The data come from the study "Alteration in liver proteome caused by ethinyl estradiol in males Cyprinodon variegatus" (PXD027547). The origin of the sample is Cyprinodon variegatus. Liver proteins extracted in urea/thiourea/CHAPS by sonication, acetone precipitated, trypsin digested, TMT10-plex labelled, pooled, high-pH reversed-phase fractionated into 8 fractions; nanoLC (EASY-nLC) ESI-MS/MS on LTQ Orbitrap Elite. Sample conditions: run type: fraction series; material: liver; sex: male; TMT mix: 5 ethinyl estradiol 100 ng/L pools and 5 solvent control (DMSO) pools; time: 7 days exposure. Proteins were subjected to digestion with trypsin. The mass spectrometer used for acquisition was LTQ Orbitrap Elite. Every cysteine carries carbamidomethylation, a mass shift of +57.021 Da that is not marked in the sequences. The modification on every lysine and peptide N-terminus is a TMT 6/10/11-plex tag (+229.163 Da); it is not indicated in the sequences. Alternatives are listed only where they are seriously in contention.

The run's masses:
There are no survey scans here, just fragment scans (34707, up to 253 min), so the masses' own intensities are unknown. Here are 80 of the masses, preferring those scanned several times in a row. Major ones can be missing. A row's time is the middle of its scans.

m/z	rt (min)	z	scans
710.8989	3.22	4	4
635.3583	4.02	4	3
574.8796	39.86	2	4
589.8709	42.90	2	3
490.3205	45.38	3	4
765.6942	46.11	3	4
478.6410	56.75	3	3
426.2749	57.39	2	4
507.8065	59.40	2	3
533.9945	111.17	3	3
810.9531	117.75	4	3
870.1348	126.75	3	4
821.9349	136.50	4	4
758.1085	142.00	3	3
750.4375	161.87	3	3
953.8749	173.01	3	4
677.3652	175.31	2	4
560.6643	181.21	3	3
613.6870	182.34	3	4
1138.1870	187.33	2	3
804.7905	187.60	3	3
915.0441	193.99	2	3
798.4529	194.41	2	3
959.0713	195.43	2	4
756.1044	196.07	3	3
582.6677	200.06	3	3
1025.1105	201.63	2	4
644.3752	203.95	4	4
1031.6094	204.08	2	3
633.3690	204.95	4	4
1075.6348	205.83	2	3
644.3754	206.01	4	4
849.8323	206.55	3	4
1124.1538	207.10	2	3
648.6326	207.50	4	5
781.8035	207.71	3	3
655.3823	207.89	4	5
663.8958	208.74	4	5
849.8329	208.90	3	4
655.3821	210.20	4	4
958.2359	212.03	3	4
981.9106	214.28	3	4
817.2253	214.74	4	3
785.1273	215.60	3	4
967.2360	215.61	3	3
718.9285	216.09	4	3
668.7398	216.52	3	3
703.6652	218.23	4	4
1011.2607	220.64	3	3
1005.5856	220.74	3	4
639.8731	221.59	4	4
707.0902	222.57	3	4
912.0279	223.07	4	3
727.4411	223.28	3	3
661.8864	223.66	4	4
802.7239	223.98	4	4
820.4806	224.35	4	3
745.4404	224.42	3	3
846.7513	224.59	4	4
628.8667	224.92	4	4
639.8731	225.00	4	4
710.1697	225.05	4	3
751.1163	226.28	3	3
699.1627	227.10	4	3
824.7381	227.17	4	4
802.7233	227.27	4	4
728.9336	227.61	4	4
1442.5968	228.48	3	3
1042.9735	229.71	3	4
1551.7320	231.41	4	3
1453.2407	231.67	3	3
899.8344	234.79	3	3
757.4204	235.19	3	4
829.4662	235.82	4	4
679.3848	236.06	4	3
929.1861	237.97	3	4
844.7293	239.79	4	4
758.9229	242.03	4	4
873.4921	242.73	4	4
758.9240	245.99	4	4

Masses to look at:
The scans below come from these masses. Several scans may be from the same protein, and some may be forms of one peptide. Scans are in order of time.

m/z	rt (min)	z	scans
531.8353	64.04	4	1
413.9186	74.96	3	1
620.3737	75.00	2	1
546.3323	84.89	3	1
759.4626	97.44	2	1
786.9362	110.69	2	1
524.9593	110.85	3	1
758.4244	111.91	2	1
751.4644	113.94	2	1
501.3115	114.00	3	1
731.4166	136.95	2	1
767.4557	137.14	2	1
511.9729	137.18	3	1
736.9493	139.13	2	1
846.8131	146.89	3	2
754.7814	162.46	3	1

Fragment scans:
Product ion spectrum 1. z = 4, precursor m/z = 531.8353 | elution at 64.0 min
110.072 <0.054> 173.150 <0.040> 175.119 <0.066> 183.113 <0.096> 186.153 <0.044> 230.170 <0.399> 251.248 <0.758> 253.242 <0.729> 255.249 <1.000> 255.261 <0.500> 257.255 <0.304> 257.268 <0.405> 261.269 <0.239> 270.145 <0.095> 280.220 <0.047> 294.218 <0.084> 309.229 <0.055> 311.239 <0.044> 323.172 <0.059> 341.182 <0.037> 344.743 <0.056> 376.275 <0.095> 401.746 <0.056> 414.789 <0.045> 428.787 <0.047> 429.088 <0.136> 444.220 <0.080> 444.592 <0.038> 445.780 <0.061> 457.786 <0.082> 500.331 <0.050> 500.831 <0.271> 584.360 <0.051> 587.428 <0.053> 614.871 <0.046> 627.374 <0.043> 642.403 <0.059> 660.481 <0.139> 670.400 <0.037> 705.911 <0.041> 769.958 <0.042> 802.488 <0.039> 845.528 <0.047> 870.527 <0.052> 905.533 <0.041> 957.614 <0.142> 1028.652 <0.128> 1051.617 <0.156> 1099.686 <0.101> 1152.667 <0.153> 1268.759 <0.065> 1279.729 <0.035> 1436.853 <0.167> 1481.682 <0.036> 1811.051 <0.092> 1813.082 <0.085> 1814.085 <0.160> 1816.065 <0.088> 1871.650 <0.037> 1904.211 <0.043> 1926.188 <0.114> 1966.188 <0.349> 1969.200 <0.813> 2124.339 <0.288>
What each peak is:
mz,ion
230.170,intact tag
1436.853,y9
957.614,b5
660.481,a2
1028.652,b6
1099.686,b7
376.275,y1
294.218,b1^2
1268.759,y7
344.743,b2^2
587.428,b1
584.360,y6^2
428.787,b4^2
614.871,b8^2
670.400,y8^2
Sequence: KTPATAAEYKK
Conf.: probable, 90%
Alternative assignments: -
From: Calnexin (A0A3Q2CM77)

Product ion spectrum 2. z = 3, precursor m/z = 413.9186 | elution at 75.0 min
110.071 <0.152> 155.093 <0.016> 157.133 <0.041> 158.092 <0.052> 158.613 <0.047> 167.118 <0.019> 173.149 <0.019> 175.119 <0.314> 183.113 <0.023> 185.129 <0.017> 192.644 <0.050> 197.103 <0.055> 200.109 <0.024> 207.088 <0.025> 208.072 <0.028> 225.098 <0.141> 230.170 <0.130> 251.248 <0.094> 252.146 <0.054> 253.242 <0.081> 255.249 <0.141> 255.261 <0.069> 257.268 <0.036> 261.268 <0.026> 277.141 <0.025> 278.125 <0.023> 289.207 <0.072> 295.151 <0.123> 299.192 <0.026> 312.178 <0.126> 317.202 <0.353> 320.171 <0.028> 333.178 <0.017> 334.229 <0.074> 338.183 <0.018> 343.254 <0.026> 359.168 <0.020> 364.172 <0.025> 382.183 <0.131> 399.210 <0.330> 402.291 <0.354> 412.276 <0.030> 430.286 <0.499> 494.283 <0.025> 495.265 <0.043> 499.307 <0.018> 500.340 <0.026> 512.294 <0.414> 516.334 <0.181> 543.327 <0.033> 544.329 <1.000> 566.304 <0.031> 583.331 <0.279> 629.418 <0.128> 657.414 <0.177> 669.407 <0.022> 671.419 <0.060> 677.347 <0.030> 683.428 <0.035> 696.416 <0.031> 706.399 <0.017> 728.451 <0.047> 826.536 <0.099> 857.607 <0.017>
What each peak is:
mz,ion
544.329,b3
430.286,b2
512.294,y4
402.291,a2
317.202,b1
399.210,y3
175.119,y1
583.331,y5
516.334,a3
657.414,b4
110.071,imm H
225.098,SH internal
382.183,y3-NH3
230.170,intact tag
629.418,a4
312.178,y2
295.151,y2-NH3
289.207,a1
197.103,SH-CO internal
158.092,y1-NH3
728.451,b5
495.265,y4-NH3
157.133,LA-CO internal
566.304,y5-NH3
696.416,y6
412.276,b2-H2O
320.171,LSH-H2O internal
207.088,SH-H2O internal
494.283,y4-H2O
200.109,y3^2
338.183,LSH internal
185.129,LA internal
Sequence: SINLALSHR
Conf.: secure, 99%
Alternative assignments: -
From: Kynurenine 3-monooxygenase (KMO, A0A3Q2CHD3)

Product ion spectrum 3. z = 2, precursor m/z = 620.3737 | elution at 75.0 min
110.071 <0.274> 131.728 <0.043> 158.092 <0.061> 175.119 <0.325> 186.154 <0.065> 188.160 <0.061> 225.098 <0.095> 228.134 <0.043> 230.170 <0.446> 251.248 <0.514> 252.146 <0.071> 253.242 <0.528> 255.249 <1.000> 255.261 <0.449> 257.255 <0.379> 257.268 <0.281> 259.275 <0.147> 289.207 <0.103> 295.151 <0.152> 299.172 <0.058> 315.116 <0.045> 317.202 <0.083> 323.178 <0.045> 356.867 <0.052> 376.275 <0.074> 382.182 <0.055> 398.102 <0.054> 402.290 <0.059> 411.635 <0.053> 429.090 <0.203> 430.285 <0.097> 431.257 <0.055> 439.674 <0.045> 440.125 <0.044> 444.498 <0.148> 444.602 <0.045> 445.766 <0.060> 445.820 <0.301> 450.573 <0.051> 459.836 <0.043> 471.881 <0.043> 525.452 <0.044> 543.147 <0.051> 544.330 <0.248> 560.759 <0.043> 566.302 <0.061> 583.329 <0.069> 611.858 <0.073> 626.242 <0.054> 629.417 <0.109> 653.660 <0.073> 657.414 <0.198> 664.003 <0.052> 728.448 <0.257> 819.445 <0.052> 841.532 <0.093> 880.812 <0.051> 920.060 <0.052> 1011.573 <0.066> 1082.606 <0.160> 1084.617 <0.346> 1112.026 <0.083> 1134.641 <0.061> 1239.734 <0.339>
Same neutral mass as scan 2, in a different charge state and at about the same time. The peaks in common include scan 2's b1, b2, b3, b4, b5, y1 and y5.
What each peak is:
mz,ion
230.170,intact tag
1239.734,prec
175.119,y1
110.071,imm H
728.448,b5
544.330,b3
657.414,b4
295.151,y2-NH3
629.417,a4
289.207,a1
430.285,b2
841.532,b6
317.202,b1
611.858,prec-NH3^2
583.329,y5
158.092,y1-NH3
566.302,y5-NH3
402.290,a2
299.172,NLA internal
382.182,y3-NH3
Sequence: SINLALSHR
Conf.: secure, 99%
Alternative assignments: -
From: Kynurenine 3-monooxygenase (KMO, A0A3Q2CHD3)

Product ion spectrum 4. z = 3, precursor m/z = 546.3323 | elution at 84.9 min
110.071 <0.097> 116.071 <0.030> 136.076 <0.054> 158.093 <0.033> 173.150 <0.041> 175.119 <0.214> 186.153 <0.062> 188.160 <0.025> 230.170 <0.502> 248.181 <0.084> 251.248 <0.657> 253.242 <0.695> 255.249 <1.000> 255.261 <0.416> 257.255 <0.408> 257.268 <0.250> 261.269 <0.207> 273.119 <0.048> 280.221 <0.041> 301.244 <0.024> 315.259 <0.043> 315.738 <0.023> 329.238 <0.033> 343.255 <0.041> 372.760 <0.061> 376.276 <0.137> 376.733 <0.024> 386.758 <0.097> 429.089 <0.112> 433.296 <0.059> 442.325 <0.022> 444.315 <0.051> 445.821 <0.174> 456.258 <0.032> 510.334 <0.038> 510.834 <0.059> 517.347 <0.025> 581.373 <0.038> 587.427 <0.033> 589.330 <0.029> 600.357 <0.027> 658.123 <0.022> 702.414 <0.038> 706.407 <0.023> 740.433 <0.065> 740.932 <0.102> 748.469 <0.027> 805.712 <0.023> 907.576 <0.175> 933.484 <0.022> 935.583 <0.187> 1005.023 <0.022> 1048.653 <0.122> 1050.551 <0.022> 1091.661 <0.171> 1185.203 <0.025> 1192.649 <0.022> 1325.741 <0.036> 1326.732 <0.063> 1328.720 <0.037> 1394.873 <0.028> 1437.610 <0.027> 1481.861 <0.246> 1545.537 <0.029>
What each peak is:
mz,ion
230.170,intact tag
175.119,y1
1048.653,b5
386.758,b3^2
136.076,imm Y
273.119,y2-NH3
581.373,b6^2
702.414,y6
587.427,b1
158.093,y1-NH3
589.330,y5
1050.551,y9
Sequence: KGQYILSVDR
Conf.: probable, 90%
Alternative assignments: -
From: Kynurenine 3-monooxygenase (KMO, A0A3Q2CHD3)

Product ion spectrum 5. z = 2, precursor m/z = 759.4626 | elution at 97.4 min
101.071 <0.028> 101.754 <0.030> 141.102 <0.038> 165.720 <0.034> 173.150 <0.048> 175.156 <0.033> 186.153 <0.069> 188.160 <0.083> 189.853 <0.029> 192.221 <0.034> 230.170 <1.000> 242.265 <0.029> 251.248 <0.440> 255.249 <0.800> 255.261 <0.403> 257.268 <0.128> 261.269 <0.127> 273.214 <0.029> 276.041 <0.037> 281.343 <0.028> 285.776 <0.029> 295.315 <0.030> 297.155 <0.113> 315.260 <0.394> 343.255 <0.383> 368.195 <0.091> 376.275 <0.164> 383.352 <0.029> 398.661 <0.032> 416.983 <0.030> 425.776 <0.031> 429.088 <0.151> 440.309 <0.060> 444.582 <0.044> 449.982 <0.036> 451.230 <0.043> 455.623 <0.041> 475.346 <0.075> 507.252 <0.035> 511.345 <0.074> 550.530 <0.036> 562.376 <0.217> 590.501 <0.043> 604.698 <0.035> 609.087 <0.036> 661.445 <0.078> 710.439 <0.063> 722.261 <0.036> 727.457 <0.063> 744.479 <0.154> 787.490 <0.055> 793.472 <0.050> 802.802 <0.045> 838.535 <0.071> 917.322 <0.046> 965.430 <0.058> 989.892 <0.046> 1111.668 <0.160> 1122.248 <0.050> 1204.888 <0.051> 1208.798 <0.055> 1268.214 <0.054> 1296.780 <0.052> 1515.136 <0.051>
What each peak is:
mz,ion
230.170,intact tag
315.260,a1
343.255,b1
562.376,y3
376.275,y1
1111.668,y9-CH4SO
744.479,y5-CH4SO
297.155,PAQ internal
368.195,PAQA internal
661.445,y4
475.346,y2
511.345,b3
727.457,prec-CH4SO^2
710.439,b5
440.309,b2
793.472,b6-CH4SO
101.071,imm Q
Sequence: LPAQAM(ox)VSVK
Conf.: secure, 99%
Alternative assignments: -
From: Kynurenine 3-monooxygenase (KMO, A0A3Q2CHD3)

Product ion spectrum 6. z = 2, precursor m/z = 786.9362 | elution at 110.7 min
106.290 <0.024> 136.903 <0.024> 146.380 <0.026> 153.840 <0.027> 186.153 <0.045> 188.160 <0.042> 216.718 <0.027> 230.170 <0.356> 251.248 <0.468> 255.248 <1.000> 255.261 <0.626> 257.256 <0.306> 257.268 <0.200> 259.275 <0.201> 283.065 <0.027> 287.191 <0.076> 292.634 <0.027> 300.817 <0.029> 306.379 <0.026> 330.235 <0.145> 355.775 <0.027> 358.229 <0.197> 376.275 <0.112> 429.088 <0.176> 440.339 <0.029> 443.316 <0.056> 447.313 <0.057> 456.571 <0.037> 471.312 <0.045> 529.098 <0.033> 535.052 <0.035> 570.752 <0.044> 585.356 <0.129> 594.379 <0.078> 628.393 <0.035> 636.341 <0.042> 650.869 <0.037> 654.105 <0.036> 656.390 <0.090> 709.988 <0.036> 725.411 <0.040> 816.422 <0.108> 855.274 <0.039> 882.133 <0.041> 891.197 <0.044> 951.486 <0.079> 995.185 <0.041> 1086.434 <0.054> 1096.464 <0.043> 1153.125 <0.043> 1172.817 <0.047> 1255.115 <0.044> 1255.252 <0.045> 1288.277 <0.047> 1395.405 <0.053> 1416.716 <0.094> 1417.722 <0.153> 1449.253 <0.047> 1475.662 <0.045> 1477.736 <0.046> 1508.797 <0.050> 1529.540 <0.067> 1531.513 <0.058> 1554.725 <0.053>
What each peak is:
mz,ion
230.170,intact tag
358.229,b2
330.235,a2
585.356,b4
376.275,y1
816.422,b6
656.390,b5
594.379,y3
287.191,b1
447.313,y2
443.316,a3
471.312,b3
628.393,a5
Sequence: GALNACYFAK
Conf.: secure, 99%
Alternative assignments: -
From: Kynurenine 3-monooxygenase (KMO, A0A3Q2CHD3)

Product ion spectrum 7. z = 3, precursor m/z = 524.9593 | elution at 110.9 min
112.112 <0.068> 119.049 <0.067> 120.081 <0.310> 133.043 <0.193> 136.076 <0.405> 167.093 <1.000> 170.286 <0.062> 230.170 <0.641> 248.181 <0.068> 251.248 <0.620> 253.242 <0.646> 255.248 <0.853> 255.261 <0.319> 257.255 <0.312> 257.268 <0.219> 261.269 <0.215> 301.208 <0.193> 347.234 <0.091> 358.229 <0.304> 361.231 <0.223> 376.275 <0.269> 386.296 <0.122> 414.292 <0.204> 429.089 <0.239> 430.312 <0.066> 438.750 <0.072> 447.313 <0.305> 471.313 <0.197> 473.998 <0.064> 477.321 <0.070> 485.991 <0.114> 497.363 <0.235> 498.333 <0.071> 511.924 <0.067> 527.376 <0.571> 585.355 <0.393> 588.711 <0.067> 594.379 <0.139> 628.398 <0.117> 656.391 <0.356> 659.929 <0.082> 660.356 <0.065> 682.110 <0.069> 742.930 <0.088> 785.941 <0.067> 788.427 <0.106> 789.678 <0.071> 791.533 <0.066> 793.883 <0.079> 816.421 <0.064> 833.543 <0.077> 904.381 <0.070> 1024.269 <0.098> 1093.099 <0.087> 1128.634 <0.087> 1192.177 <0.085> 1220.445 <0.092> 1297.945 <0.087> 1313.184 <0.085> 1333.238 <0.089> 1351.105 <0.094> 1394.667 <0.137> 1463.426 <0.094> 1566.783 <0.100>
Same neutral mass as scan 6, in a different charge state and at about the same time. The peaks in common include that scan's b2, b3, b4, b5, b6, y1, y2 and y3.
What each peak is:
mz,ion
230.170,intact tag
136.076,imm Y
585.355,b4
656.391,b5
120.081,imm F
447.313,y2
358.229,b2
376.275,y1
471.313,b3
133.043,imm C(cam)
594.379,y3
628.398,a5
788.427,a6
816.421,b6
Sequence: GALNACYFAK
Conf.: secure, 98%
Alternative assignments: -
From: Kynurenine 3-monooxygenase (KMO, A0A3Q2CHD3)

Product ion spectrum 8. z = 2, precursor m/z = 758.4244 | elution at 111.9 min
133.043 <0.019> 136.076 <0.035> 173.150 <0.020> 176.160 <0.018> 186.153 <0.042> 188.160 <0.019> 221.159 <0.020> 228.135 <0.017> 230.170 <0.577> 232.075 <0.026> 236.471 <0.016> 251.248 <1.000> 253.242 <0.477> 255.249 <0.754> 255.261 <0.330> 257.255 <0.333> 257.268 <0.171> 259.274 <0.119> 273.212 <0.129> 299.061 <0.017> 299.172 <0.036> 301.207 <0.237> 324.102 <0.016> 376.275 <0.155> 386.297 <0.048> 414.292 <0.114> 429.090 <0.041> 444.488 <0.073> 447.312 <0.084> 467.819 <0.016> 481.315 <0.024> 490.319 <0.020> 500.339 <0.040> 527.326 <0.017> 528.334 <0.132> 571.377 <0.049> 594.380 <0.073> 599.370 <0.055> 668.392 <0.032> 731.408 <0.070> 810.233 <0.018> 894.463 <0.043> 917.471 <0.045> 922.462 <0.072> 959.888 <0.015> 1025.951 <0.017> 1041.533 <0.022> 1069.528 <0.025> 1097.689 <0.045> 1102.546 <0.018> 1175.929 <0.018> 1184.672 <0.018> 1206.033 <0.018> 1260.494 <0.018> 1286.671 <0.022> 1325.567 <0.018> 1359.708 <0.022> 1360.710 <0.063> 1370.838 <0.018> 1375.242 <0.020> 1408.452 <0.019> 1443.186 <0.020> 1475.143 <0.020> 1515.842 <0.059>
Relative to scan 7, the neutral mass is about 57.02 Da lighter. The peaks in common include scan 7's y1, y2 and y3. Moved by the same mass: that scan's b2 to 301.207 (b1 here), b3 to 414.292 (b2 here), b4 to 528.334 (b3 here), b5 to 599.370 (b4 here).
What each peak is:
mz,ion
230.170,intact tag
301.207,b1
376.275,y1
528.334,b3
273.212,a1
414.292,b2
447.312,y2
594.380,y3
922.462,b6
1515.842,prec
599.370,b4
571.377,a4
386.297,a2
917.471,y5
894.463,a6
500.339,a3
299.172,LNA internal
136.076,imm Y
1069.528,b7
1041.533,a7
133.043,imm C(cam)
1102.546,y7
Sequence: ALNACYFAK
Conf.: secure, 99%
Alternative assignments: -
From: Kynurenine 3-monooxygenase (KMO, A0A3Q2CHD3)

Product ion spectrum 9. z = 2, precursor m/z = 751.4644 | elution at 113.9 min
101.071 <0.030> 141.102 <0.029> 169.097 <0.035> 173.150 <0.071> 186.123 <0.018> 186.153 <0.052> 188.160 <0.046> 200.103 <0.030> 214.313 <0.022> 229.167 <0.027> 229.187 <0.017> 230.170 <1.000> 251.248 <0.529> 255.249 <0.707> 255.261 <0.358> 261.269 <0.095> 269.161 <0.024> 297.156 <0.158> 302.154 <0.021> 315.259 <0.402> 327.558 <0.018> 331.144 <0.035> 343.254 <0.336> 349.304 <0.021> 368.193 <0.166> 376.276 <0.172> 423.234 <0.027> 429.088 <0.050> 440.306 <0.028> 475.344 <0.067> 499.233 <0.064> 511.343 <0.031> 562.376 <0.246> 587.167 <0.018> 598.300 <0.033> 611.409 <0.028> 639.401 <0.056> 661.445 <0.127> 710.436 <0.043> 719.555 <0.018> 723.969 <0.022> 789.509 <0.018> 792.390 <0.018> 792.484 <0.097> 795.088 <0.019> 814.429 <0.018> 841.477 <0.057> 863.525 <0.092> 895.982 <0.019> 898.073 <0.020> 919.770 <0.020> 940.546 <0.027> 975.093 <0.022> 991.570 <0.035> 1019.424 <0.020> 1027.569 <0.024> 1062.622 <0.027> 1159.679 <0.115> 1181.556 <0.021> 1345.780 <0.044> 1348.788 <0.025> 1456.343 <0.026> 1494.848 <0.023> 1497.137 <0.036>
Compared with scan 5, the neutral mass is about 16.00 Da lighter. The peaks in common include scan 5's b1, b2, b3, b5, y1, y2, y3 and y4.
What each peak is:
mz,ion
230.170,intact tag
315.259,a1
343.254,b1
562.376,y3
376.276,y1
368.193,PAQA internal
297.156,PAQ internal
661.445,y4
1159.679,y9
792.484,y5
863.525,y6
475.344,y2
499.233,PAQAM internal
841.477,b6
639.401,b4
710.436,b5
991.570,y7
331.144,QAM internal
598.300,PAQAMV internal
511.343,b3
101.071,imm Q
440.306,b2
611.409,a4
940.546,b7
1062.622,y8
1027.569,b8
302.154,AMV internal
Sequence: LPAQAMVSVK
Conf.: secure, 99%
Alternative assignments: -
From: Kynurenine 3-monooxygenase (KMO, A0A3Q2CHD3)

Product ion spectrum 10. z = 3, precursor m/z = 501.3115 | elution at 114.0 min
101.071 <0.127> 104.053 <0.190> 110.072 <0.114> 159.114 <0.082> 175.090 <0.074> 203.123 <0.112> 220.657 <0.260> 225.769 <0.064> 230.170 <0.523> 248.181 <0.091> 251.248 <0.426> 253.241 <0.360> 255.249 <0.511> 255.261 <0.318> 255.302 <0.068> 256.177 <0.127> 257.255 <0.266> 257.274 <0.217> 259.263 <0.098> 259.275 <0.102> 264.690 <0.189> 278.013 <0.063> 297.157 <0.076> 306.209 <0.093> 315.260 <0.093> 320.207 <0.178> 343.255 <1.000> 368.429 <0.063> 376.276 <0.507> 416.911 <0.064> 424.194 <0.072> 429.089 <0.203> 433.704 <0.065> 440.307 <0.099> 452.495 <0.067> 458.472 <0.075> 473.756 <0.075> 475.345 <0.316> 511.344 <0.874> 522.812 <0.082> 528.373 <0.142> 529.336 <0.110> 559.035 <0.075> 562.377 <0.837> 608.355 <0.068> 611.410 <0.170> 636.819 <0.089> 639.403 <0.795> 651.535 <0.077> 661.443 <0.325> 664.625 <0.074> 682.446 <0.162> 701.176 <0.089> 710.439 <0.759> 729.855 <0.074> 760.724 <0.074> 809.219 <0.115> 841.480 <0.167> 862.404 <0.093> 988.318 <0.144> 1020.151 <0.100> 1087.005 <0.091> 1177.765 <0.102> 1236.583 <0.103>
Same neutral mass as scan 9, in a different charge state and at about the same time. Shared peaks include scan 9's b3, b4, b5, b6, y1, y2, y3 and y4.
What each peak is:
mz,ion
343.255,b1
511.344,b3
562.377,y3
639.403,b4
710.439,b5
230.170,intact tag
376.276,y1
661.443,y4
475.345,y2
104.053,imm M
611.410,a4
841.480,b6
682.446,a5
101.071,imm Q
440.307,b2
315.260,a1
522.812,y8-H2O^2
297.157,PAQ internal
Sequence: LPAQAMVSVK
Conf.: secure, 99%
Alternative assignments: -
From: Kynurenine 3-monooxygenase (KMO, A0A3Q2CHD3)

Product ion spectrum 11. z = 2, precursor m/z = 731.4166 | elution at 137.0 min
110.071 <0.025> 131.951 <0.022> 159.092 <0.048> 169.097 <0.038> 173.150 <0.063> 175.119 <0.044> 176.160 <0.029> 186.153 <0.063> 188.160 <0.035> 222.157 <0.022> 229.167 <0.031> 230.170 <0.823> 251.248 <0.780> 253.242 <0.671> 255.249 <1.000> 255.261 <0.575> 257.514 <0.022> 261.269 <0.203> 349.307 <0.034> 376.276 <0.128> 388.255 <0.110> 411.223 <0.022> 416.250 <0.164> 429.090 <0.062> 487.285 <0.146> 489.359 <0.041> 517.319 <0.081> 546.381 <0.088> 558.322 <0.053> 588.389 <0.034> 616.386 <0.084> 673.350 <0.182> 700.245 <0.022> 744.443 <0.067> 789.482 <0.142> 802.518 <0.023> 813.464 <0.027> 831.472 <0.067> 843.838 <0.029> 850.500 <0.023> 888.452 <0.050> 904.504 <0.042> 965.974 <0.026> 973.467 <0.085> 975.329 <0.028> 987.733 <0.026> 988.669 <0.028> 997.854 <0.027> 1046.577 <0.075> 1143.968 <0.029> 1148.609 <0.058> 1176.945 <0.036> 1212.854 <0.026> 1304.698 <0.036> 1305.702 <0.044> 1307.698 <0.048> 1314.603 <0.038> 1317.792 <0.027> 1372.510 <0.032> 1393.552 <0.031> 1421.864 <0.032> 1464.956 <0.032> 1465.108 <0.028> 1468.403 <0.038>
What each peak is:
mz,ion
230.170,intact tag
673.350,b4
416.250,b1
487.285,b2
789.482,y5
376.276,y1
388.255,a1
546.381,y3
973.467,b7
1046.577,y8
558.322,b3
159.092,imm W
904.504,y6
489.359,y2
Sequence: WAADGWGLK
Conf.: secure, 99%
Alternative assignments: -
From: Calnexin (A0A3Q2CM77)

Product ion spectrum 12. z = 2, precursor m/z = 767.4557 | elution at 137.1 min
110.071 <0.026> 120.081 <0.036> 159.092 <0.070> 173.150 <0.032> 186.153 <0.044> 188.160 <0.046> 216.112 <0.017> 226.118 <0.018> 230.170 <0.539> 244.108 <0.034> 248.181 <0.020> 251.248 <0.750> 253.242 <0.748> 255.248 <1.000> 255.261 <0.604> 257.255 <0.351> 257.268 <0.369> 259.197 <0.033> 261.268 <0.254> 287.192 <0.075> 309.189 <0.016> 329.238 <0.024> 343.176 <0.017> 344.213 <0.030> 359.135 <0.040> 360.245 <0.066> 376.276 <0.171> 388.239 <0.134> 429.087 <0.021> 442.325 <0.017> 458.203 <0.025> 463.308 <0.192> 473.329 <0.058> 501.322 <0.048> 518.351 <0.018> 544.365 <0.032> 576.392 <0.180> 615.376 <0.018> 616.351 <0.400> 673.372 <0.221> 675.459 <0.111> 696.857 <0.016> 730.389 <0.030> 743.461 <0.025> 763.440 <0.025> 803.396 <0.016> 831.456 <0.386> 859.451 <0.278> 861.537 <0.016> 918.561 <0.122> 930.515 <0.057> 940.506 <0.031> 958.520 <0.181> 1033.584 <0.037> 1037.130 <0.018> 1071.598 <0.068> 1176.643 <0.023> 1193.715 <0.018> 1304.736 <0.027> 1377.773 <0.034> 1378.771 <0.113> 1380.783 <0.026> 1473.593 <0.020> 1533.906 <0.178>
What each peak is:
mz,ion
230.170,intact tag
616.351,b4
831.456,a6
859.451,b6
673.372,b5
463.308,y2
958.520,b7
576.392,y3
1533.906,prec
376.276,y1
388.239,b2
918.561,y6
675.459,y4
287.192,b1
159.092,imm W
1071.598,b8
360.245,a2
473.329,a3
501.322,b3
359.135,DGW internal
1033.584,y7
259.197,a1
940.506,b7-H2O
458.203,DGWV internal
343.176,GWV internal
861.537,y5
Sequence: GTLDGWVLSK
Conf.: secure, 99%
Alternative assignments: -
From: Calnexin (A0A3Q2CM77)

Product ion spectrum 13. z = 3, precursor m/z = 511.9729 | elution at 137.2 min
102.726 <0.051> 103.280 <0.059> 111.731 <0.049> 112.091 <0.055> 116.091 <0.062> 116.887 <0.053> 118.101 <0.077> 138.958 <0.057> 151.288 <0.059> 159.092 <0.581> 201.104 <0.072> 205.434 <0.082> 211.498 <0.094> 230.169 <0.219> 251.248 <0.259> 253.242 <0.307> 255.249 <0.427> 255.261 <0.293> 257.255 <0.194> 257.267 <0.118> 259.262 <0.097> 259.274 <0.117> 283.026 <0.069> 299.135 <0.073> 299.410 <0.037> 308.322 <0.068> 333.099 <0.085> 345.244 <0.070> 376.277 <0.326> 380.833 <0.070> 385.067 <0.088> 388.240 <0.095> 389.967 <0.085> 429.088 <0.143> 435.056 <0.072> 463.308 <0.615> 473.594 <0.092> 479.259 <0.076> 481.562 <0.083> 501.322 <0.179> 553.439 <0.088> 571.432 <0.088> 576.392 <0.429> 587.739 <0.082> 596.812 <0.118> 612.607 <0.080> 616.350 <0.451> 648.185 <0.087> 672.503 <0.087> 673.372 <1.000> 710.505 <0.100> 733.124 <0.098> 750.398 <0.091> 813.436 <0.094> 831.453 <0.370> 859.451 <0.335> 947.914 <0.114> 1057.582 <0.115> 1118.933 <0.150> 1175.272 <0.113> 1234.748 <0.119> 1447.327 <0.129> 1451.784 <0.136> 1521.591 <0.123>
The same neutral mass as scan 12, at another charge and at about the same time. Shared peaks include that scan's b2, b3, b4, b5, b6, y1, y2 and y3.
What each peak is:
mz,ion
673.372,b5
463.308,y2
159.092,imm W
616.350,b4
576.392,y3
831.453,a6
859.451,b6
376.277,y1
230.169,intact tag
501.322,b3
388.240,b2
Sequence: GTLDGWVLSK
Conf.: secure, 99%
Alternative assignments: -
From: Calnexin (A0A3Q2CM77)

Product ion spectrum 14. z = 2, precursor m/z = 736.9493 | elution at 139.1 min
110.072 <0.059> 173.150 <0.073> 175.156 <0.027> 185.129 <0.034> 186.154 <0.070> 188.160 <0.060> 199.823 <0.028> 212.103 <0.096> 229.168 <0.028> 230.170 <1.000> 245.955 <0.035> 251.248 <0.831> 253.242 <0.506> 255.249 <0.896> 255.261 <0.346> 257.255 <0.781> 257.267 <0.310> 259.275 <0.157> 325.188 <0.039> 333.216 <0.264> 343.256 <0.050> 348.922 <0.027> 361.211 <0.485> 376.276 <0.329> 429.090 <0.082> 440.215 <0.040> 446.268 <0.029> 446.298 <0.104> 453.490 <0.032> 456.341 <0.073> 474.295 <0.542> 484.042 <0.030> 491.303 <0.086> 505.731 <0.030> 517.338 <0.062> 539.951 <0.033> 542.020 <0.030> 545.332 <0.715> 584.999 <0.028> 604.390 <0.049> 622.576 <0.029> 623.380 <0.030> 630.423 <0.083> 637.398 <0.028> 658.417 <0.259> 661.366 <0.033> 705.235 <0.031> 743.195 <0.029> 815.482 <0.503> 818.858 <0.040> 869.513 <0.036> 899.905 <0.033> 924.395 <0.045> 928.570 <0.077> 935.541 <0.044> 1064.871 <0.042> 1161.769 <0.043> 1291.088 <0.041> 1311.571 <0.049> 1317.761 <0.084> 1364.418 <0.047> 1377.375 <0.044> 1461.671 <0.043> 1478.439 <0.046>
What each peak is:
mz,ion
230.170,intact tag
545.332,b3
474.295,b2
815.482,y5
361.211,b1
376.276,y1
333.216,a1
658.417,b4
446.298,a2
491.303,y2
630.423,a4
928.570,y6
517.338,a3
604.390,y3
440.215,PNLD internal
325.188,LPN internal
869.513,b6
Sequence: MIALPNLDK
Conf.: secure, 99%
Alternative assignments: -
From: Kynurenine 3-monooxygenase (KMO, A0A3Q2CHD3)

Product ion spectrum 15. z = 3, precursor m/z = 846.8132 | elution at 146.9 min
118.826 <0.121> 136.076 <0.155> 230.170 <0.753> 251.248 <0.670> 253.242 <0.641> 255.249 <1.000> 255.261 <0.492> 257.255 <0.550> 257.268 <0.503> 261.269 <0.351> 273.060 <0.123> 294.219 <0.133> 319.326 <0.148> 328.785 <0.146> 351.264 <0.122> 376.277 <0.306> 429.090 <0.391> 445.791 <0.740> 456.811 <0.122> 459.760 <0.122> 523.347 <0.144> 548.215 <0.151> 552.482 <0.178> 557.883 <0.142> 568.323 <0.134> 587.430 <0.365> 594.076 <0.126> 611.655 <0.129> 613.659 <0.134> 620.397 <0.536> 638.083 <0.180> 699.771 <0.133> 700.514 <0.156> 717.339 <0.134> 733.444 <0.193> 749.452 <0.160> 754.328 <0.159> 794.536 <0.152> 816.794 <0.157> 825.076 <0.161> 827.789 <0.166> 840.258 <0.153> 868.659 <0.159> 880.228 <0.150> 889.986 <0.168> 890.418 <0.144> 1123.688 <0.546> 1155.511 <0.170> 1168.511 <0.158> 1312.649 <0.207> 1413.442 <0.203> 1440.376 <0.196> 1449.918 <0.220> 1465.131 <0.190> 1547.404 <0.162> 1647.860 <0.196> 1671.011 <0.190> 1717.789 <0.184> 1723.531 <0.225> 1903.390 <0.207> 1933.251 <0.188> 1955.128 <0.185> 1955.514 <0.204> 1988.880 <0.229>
What each peak is:
mz,ion
230.170,intact tag
1123.688,b6
620.397,y3
587.430,b1
376.277,y1
700.514,b2
136.076,imm Y
523.347,y2
294.219,b1^2
Sequence: KIPNPDYFEDLQPFK
Conf.: probable, 90%
Alternative assignments: -
From: Calnexin (A0A3Q2CM77)

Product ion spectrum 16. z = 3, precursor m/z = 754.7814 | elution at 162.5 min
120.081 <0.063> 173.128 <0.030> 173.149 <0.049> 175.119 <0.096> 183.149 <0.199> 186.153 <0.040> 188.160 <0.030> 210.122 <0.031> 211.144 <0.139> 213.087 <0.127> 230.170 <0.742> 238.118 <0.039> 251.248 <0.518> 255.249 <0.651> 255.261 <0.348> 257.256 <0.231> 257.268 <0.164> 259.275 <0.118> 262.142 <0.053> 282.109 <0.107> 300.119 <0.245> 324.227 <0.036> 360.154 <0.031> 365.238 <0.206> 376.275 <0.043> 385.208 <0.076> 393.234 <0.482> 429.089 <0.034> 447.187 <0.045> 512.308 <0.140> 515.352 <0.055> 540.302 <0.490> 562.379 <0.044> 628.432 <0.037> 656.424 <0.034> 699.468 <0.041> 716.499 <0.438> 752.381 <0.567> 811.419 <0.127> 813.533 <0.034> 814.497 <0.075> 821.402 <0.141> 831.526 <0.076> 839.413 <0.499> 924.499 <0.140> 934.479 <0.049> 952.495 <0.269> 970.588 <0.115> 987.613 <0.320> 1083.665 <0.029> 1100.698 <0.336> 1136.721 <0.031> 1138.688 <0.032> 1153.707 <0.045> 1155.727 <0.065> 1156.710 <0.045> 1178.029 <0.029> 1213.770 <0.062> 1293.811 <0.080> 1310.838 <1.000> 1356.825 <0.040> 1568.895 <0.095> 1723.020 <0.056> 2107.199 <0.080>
What each peak is:
mz,ion
1310.838,y10
230.170,intact tag
752.381,b4
839.413,b5
540.302,b2
393.234,b1
716.499,y4
1100.698,y8
987.613,y7
952.495,b6
300.119,PDS internal
365.238,a1
183.149,IP-CO internal
821.402,b5-H2O
924.499,a6
512.308,a2
211.144,IP internal
213.087,PD internal
811.419,a5
970.588,y7-NH3
282.109,PDS-H2O internal
175.119,y1
1293.811,y10-NH3
831.526,y5
385.208,IGVD internal
814.497,y5-NH3
120.081,imm F
1723.020,y14
515.352,y2-NH3
934.479,b6-H2O
447.187,FPDS internal
699.468,y4-NH3
628.432,y3-NH3
324.227,IPL internal
360.154,FPD internal
1083.665,y8-NH3
Sequence: YFPDSIPLIGVDALKR
Conf.: secure, 99%
Alternative assignments: -
From: Kynurenine 3-monooxygenase (KMO, A0A3Q2CHD3)

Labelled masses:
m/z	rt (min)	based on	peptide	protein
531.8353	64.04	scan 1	KTPATAAEYKK	Calnexin (A0A3Q2CM77)
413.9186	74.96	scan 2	SINLALSHR	KMO
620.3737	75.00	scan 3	SINLALSHR	KMO
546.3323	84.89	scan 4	KGQYILSVDR	KMO
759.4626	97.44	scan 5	LPAQAM(ox)VSVK	KMO
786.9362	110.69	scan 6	GALNACYFAK	KMO
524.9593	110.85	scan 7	GALNACYFAK	KMO
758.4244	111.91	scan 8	ALNACYFAK	KMO
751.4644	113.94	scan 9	LPAQAMVSVK	KMO
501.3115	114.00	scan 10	LPAQAMVSVK	KMO
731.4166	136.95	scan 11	WAADGWGLK	Calnexin (A0A3Q2CM77)
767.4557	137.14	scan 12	GTLDGWVLSK	Calnexin (A0A3Q2CM77)
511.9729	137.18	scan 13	GTLDGWVLSK	Calnexin (A0A3Q2CM77)
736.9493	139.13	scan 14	MIALPNLDK	KMO
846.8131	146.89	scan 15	KIPNPDYFEDLQPFK	Calnexin (A0A3Q2CM77)
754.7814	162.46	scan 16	YFPDSIPLIGVDALKR	KMO

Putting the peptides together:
- Scans 1, 11, 12, 13 and 15: 4 peptides of Calnexin (A0A3Q2CM77). These scans cover residues 92-101, 415-429, 464-472 and 551-561 of its 634 residues.
- Scans 2, 3, 4, 5, 6, 7, 8, 9, 10, 14 and 16: 7 peptides of Kynurenine 3-monooxygenase (KMO, A0A3Q2CHD3). These scans cover residues 23-32, 56-64, 105-114, 226-234, 263-278 and 283-292 of its 480 residues.